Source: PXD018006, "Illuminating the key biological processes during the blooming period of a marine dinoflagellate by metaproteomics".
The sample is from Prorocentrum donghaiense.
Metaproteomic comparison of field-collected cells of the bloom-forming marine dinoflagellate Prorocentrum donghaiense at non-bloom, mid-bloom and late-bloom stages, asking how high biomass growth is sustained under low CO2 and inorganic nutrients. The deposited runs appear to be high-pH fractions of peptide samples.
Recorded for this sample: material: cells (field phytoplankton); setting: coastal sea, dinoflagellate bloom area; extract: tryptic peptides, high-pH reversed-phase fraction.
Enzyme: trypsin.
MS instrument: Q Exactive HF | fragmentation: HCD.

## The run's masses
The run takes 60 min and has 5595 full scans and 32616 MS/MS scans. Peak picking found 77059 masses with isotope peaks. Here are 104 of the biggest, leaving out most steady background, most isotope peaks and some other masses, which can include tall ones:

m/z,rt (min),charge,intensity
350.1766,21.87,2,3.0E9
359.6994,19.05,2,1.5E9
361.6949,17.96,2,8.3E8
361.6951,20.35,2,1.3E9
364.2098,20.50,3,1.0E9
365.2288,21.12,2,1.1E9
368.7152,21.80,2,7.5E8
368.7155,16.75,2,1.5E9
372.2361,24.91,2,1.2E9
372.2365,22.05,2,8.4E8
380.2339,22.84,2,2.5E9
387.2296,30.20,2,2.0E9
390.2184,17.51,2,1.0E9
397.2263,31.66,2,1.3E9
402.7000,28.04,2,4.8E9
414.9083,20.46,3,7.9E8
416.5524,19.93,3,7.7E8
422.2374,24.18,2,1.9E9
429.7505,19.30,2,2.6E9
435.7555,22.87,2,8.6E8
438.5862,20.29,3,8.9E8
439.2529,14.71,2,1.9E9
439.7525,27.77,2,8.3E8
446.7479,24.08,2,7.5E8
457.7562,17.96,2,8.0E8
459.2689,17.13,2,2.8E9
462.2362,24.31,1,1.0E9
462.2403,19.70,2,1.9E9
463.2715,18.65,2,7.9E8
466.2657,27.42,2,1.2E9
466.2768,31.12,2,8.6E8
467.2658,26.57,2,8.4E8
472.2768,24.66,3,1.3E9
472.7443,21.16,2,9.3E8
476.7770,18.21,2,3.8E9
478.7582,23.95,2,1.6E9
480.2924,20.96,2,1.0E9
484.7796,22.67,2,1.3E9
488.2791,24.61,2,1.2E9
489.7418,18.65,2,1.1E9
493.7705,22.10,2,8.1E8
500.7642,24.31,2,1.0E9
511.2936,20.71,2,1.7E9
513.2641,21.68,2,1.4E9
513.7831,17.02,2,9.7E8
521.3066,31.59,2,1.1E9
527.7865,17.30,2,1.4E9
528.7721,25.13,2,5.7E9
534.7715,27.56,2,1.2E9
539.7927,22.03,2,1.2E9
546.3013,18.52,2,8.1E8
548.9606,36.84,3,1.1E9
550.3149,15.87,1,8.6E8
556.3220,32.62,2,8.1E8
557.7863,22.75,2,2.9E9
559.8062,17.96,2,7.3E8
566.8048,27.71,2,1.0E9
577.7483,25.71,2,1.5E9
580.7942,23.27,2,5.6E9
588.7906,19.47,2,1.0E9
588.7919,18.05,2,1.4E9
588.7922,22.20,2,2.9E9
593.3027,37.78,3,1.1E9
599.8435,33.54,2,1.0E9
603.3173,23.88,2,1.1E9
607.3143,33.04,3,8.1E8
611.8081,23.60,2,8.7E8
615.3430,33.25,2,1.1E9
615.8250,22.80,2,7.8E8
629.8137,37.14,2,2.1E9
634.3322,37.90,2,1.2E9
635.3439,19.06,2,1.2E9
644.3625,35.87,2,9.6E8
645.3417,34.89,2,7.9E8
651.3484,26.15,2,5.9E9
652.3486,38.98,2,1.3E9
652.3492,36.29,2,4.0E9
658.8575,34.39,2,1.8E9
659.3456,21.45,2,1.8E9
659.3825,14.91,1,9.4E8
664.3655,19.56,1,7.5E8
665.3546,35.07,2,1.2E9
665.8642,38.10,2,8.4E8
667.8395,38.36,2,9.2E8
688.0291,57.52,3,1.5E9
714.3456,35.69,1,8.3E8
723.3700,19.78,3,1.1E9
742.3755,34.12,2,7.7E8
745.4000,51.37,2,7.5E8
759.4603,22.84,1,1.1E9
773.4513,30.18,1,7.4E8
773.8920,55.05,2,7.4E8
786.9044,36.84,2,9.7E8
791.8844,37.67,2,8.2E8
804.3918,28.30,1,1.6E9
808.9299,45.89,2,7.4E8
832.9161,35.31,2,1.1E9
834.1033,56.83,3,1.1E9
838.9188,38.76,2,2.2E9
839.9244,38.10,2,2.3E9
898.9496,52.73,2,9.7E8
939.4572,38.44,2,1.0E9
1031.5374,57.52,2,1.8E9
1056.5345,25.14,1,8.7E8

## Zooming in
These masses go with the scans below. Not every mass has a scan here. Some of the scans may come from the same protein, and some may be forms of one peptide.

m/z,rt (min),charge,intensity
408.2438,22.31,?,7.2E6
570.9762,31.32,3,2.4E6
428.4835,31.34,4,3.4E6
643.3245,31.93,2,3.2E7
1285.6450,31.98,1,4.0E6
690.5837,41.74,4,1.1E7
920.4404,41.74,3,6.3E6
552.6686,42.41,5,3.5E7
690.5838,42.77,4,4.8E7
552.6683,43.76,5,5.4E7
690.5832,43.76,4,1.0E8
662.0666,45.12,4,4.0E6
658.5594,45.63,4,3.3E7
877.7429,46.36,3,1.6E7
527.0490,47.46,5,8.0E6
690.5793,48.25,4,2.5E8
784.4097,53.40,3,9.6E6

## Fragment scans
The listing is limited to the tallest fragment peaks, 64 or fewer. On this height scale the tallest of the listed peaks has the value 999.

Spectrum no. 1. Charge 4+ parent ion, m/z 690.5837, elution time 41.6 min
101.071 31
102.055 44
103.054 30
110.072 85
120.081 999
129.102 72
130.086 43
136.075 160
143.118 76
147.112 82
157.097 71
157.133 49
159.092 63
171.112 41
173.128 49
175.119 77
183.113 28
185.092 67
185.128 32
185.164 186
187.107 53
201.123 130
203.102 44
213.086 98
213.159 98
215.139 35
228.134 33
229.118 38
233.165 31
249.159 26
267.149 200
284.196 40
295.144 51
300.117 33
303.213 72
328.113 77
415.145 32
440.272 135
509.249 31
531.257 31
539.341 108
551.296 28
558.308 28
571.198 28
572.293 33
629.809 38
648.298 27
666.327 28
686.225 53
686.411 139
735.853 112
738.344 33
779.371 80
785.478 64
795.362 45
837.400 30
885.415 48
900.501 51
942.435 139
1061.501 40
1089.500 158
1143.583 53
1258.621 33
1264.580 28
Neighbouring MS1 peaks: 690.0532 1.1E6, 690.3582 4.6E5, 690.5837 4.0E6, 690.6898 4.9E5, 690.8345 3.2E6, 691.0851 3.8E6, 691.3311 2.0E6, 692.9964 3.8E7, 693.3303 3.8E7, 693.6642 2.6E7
Ions assigned: no ion series assigned
Proposed sequence: no peptide assigned

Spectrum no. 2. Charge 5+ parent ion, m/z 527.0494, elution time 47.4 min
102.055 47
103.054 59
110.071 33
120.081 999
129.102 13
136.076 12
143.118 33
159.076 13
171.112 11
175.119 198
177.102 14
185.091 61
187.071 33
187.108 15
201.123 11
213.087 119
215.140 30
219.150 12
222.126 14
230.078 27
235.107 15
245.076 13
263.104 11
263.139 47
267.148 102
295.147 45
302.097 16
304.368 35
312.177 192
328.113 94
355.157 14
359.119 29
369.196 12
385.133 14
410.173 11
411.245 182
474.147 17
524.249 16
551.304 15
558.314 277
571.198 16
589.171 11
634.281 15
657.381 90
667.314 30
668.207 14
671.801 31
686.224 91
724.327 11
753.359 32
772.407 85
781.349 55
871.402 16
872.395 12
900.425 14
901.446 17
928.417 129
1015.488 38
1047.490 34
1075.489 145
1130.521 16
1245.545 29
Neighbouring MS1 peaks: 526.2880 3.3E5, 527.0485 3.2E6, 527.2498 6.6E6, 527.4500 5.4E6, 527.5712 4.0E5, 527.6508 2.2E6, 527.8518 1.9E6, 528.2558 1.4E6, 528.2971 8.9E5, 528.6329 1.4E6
Ions assigned: no ion series assigned
Proposed sequence: none found

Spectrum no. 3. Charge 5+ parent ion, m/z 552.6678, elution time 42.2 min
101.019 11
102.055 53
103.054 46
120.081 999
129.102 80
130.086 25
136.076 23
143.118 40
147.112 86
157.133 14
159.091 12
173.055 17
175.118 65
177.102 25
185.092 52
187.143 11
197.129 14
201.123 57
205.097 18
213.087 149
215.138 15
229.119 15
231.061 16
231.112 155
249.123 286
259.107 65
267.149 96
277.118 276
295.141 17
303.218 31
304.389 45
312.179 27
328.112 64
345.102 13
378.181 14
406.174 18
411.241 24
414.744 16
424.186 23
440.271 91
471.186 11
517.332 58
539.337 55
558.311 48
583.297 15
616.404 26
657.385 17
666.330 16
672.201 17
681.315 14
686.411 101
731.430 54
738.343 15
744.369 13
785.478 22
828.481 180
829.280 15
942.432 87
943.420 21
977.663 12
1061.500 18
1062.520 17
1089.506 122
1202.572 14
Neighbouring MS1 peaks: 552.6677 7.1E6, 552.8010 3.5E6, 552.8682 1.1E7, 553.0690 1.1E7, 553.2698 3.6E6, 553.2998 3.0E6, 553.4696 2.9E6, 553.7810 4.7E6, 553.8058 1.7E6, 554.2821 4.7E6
Ions assigned: no ion series assigned
Proposed sequence: not identified

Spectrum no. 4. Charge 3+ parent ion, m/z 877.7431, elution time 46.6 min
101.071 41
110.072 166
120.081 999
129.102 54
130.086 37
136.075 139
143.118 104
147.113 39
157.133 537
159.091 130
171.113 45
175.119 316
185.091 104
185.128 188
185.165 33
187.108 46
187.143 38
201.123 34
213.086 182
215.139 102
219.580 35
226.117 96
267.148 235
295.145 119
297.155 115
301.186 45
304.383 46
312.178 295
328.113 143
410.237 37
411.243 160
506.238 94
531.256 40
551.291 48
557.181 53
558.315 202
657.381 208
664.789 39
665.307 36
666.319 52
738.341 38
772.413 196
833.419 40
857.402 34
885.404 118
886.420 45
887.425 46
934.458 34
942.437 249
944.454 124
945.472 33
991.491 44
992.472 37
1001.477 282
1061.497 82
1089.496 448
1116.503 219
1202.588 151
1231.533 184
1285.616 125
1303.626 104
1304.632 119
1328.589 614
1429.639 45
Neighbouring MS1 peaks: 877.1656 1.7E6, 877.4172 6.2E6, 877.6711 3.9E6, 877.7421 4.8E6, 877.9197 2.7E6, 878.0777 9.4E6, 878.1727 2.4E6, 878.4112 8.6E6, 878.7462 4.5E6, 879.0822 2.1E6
Ions assigned: 175.119 = y1 +R, 312.178 = y2 +H, 411.243 = y3 +V, 558.315 = y4 +F, 657.381 = y5 +V, 772.413 = y6 +D, 887.425 = y7 +D, 944.454 = y8 +G, 1001.477 = y9 +G, 1116.503 = y10 +D, 1231.533 = y11 +D, 1328.589 = y12 +P, 664.789 = y12++, 1429.639 = y13 +T, 295.145 = b2 +FF, 738.341 = b6, 885.404 = b7 +F, 942.437 = b8 +G, 1089.496 = b9 +F, 1202.588 = b10 +I, 1303.626 = b11 +T, 1285.616 = b11-H2O, 267.148 = a2, 185.091 = int. PD-CO, 187.143 = int. IT-CO, 213.086 = int. PD, 215.139 = int. IT, 328.113 = int. PDD, 557.181 = int. PDDGGD, 110.072 = immonium H, 120.081 = immonium F, 1304.632 = b11 isotope
Proposed sequence: FFED[+14.0157]KGFGFITPDDGGDDVFVHR
Match probability: 40%
Lower-ranked matches: FFE[+14.0157]DKGFGFITPDDGGDDVFVHR (confidence 25%); FFEDK[+14.0157]GFGFITPDDGGDDVFVHR (confidence 20%)
The doubt is over which residue is modified.
Source protein: CSD domain-containing protein (PCOR1329_LOCUS19197, A0ABN9WJX9, Prorocentrum cordatum)

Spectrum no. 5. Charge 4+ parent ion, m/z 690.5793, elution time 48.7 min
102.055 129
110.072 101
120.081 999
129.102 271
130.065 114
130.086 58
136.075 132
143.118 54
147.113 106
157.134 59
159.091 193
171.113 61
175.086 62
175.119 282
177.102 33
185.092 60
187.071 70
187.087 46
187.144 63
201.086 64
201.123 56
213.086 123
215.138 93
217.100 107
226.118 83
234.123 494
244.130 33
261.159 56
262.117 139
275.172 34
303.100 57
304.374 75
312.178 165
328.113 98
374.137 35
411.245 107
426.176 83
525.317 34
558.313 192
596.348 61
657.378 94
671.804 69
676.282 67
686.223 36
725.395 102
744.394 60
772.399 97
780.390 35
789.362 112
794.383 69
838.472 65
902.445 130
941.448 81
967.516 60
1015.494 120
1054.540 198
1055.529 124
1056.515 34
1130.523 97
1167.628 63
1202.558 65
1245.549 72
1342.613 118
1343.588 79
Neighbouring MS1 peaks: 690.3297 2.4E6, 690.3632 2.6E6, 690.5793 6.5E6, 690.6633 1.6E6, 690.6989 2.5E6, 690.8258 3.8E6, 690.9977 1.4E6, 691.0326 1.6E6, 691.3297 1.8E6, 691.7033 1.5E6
Ions assigned: no ion series assigned
Proposed sequence: not identified

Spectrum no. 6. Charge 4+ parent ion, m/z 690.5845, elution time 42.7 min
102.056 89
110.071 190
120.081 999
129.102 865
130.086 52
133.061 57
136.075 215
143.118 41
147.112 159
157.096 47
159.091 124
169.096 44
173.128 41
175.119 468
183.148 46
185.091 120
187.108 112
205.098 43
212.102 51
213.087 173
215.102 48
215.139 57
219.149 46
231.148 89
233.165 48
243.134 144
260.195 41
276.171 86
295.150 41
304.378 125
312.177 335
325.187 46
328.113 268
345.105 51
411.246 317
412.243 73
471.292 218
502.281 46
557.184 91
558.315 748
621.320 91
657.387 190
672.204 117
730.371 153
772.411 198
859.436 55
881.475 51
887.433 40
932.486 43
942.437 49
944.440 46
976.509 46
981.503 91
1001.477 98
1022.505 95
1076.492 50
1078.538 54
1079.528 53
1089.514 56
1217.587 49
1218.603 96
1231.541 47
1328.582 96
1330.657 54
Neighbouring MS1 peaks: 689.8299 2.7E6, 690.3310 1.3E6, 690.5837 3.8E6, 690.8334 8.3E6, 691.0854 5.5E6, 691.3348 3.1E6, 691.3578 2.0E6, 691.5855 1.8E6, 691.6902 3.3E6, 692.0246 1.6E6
Ions assigned: 175.119 = y1 +R, 312.177 = y2 +H, 411.246 = y3 +V, 558.315 = y4 +F, 657.387 = y5 +V, 772.411 = y6 +D, 887.433 = y7 +D, 944.440 = y8 +G, 1001.477 = y9 +G, 1231.541 = y11 +DD, 1328.582 = y12 +P, 276.171 = b2 +KF, 1217.587 = b10, 295.150 = y2-NH3, 185.091 = int. PD-CO, 187.108 = int. DV-CO, 205.098 = int. GF, 213.087 = int. PD, 215.102 = int. DV, 215.139 = int. IT, 328.113 = int. PDD, 345.105 = int. DDGG, 557.184 = int. PDDGGD, 102.056 = immonium E, 110.071 = immonium H, 120.081 = immonium F
Proposed sequence: KFFED[+14.0157]KGFGFITPDDGGDDVFVHR
Match probability: 40%
Lower-ranked matches: KFFE[+14.0157]DKGFGFITPDDGGDDVFVHR (confidence 25%); KFFEDK[+14.0157]GFGFITPDDGGDDVFVHR (confidence 20%)
The doubt is over which residue is modified.
Source protein: CSD domain-containing protein (PCOR1329_LOCUS19197, A0ABN9WJX9, Prorocentrum cordatum)

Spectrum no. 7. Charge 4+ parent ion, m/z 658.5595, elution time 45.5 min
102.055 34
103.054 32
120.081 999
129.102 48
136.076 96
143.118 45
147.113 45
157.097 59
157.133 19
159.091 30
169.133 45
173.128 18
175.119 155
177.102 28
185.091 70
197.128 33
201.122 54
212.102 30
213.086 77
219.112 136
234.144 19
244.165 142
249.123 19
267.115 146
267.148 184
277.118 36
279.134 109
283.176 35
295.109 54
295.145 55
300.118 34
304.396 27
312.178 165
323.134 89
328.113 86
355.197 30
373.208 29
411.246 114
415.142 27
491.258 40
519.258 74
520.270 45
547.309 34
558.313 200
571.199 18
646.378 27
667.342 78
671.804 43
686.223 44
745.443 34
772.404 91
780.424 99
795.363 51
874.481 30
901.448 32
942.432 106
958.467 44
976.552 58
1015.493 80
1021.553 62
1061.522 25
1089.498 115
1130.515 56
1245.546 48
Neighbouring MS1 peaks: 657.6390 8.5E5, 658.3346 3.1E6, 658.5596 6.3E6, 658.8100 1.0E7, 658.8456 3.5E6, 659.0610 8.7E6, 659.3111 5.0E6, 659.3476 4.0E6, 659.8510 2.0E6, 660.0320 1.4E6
Ions assigned: no ion series assigned
Proposed sequence: unknown

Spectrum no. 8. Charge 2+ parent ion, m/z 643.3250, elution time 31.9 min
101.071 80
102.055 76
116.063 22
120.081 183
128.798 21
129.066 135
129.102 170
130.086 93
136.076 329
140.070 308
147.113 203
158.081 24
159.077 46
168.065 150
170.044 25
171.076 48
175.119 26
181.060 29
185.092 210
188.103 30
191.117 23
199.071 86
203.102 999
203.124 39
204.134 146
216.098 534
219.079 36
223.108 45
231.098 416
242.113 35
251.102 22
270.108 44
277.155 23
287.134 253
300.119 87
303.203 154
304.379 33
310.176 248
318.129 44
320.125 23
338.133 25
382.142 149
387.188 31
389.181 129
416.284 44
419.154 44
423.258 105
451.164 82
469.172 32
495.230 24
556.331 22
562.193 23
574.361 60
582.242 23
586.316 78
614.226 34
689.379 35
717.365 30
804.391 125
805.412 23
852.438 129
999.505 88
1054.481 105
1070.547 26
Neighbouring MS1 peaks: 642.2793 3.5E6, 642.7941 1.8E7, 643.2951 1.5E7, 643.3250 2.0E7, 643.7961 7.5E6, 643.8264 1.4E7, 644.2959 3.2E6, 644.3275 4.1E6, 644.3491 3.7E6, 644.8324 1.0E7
Ions assigned: 147.113 = y1 +K, 204.134 = y2 +G, 303.203 = y3 +V, 416.284 = y4 +I, 574.361 = y6 +SA, 689.379 = y7 +D, 852.438 = y8 +Y, 999.505 = y9 +F, 1070.547 = y10 +A, 216.098 = b2 +TN, 287.134 = b3 +A, 129.102 = y1-H2O, 130.086 = y1-NH3, 199.071 = b2-NH3, 270.108 = b3-NH3, 188.103 = a2, 387.188 = int. DSAI, 120.081 = immonium F, 136.076 = immonium Y
Proposed sequence: TNAFYDSAIVGK
Match probability: 99%
Source protein: Clathrin heavy chain (PCOR1329_LOCUS2501, A0ABN9PJC1, Prorocentrum cordatum)

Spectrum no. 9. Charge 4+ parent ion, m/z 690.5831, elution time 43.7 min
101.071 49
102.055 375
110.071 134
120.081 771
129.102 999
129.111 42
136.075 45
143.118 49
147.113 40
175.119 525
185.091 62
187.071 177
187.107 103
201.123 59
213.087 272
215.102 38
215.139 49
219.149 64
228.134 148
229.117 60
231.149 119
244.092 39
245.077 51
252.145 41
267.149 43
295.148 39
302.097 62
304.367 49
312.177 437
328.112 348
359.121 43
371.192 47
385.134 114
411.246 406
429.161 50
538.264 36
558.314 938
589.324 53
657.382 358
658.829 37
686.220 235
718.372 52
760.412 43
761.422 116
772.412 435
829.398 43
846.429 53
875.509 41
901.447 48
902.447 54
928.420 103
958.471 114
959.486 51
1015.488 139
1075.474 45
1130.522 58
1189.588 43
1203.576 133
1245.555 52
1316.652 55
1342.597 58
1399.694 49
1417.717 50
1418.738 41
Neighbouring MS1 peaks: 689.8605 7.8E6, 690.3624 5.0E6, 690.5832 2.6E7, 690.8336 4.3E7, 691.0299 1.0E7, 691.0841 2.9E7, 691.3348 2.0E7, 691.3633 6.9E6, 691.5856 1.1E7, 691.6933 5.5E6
Ions assigned: no ion series assigned
Proposed sequence: no peptide assigned

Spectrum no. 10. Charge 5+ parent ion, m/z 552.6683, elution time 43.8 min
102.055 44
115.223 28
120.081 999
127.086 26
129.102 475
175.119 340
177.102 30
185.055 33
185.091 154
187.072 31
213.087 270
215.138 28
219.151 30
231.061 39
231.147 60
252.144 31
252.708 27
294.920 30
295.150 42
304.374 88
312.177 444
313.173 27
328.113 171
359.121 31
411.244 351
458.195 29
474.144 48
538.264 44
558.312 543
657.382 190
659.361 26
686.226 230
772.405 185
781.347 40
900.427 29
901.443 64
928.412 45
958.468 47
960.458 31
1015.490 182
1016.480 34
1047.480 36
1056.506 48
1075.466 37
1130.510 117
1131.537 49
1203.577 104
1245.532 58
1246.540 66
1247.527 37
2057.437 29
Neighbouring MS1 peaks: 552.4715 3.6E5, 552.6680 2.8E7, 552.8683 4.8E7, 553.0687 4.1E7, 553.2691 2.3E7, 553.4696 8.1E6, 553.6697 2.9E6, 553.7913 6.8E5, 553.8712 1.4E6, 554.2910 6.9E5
Ions assigned: no ion series assigned
Proposed sequence: unknown

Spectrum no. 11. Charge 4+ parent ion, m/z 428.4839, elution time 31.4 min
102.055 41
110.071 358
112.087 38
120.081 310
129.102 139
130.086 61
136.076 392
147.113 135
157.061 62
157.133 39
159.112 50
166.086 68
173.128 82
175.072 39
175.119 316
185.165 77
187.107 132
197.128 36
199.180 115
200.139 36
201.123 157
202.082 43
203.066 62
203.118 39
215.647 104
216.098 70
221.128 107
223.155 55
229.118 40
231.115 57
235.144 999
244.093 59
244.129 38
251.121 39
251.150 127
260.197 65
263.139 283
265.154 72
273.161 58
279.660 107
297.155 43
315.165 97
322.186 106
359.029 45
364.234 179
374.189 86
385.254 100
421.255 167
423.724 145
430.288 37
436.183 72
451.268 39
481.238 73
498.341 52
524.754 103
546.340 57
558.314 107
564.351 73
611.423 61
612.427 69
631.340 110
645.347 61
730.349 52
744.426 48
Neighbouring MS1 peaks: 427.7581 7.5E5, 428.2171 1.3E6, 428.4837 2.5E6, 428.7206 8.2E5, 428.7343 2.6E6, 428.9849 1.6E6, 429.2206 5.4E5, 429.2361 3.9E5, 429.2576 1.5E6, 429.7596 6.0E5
Ions assigned: 175.119 = y1 +R, 430.288 = y3 +VR, 215.647 = y3++, 273.161 = y4++ +D, 374.189 = y6++ +SD, 423.724 = y7++ +V, 481.238 = y8++ +D, 524.754 = y9++ +S, 364.234 = b3 +LLH, 564.351 = b5 +IS, 730.349 = y6-NH3, 546.340 = b5-H2O, 199.180 = a2, 451.268 = int. LHIS, 110.071 = immonium H, 112.087 = immonium R-NH3
Proposed sequence: LLHISVSDVSDDVRR
Match probability: 99%
Source protein: 26S proteasome non-ATPase regulatory subunit 1 homolog (PCOR1329_LOCUS5850, A0ABN9PTM5, Prorocentrum cordatum)

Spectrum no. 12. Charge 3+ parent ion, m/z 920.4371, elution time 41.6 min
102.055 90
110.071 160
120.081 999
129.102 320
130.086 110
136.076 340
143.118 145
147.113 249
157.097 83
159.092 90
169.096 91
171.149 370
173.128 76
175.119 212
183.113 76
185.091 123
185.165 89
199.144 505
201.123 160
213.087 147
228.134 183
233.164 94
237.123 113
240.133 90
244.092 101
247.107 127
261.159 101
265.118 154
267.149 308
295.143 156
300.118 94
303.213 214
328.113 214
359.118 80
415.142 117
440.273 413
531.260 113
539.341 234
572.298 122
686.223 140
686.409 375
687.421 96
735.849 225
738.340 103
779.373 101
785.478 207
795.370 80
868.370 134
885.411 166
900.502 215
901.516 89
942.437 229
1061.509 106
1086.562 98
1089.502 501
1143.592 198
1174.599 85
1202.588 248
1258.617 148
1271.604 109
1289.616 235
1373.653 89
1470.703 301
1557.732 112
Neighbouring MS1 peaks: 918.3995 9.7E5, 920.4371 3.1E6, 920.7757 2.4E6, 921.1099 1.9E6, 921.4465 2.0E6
Ions assigned: no ion series assigned
Proposed sequence: unassigned

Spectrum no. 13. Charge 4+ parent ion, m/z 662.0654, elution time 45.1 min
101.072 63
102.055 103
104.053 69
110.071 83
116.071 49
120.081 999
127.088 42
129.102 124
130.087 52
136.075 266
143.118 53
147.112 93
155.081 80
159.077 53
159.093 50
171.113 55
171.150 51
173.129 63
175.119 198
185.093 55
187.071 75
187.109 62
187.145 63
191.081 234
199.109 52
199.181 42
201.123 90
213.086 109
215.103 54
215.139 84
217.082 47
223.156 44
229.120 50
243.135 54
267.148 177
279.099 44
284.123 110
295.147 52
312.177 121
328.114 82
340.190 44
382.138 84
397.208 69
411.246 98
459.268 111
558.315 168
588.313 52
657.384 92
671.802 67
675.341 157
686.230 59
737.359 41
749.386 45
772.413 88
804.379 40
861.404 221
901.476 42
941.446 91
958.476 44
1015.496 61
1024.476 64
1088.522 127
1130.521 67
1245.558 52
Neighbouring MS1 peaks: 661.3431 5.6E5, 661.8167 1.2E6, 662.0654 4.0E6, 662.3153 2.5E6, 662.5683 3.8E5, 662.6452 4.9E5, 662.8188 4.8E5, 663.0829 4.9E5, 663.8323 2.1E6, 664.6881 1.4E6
Ions assigned: no ion series assigned
Proposed sequence: not identified

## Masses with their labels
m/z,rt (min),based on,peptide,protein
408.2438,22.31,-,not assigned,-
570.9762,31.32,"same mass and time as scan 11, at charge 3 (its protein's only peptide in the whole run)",LLHISVSDVSDDVRR,26S proteasome non-ATPase regulatory subunit 1 homolog (A0ABN9PTM5) (rests on one peptide)
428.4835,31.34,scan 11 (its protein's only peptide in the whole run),LLHISVSDVSDDVRR,26S proteasome non-ATPase regulatory subunit 1 homolog (A0ABN9PTM5) (rests on one peptide)
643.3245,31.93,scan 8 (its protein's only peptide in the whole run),TNAFYDSAIVGK,Clathrin heavy chain (A0ABN9PJC1) (rests on one peptide)
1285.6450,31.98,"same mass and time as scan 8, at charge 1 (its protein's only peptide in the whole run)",TNAFYDSAIVGK,Clathrin heavy chain (A0ABN9PJC1) (rests on one peptide)
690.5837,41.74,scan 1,not assigned,-
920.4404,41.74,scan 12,not assigned,-
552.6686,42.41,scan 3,not assigned,-
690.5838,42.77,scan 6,KFFED[+14.0157]KGFGFITPDDGGDDVFVHR (site uncertain),CSD domain-containing protein (A0ABN9WJX9)
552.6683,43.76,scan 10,not assigned,-
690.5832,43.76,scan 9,not assigned,-
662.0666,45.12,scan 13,not assigned,-
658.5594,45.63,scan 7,not assigned,-
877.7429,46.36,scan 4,FFED[+14.0157]KGFGFITPDDGGDDVFVHR (site uncertain),CSD domain-containing protein (A0ABN9WJX9)
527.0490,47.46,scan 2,not assigned,-
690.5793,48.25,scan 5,not assigned,-
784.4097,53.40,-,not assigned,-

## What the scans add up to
- Scans 4 and 6: 2 peptides of CSD domain-containing protein (PCOR1329_LOCUS19197, A0ABN9WJX9, Prorocentrum cordatum). These scans cover residues 8-31 of its 99 residues.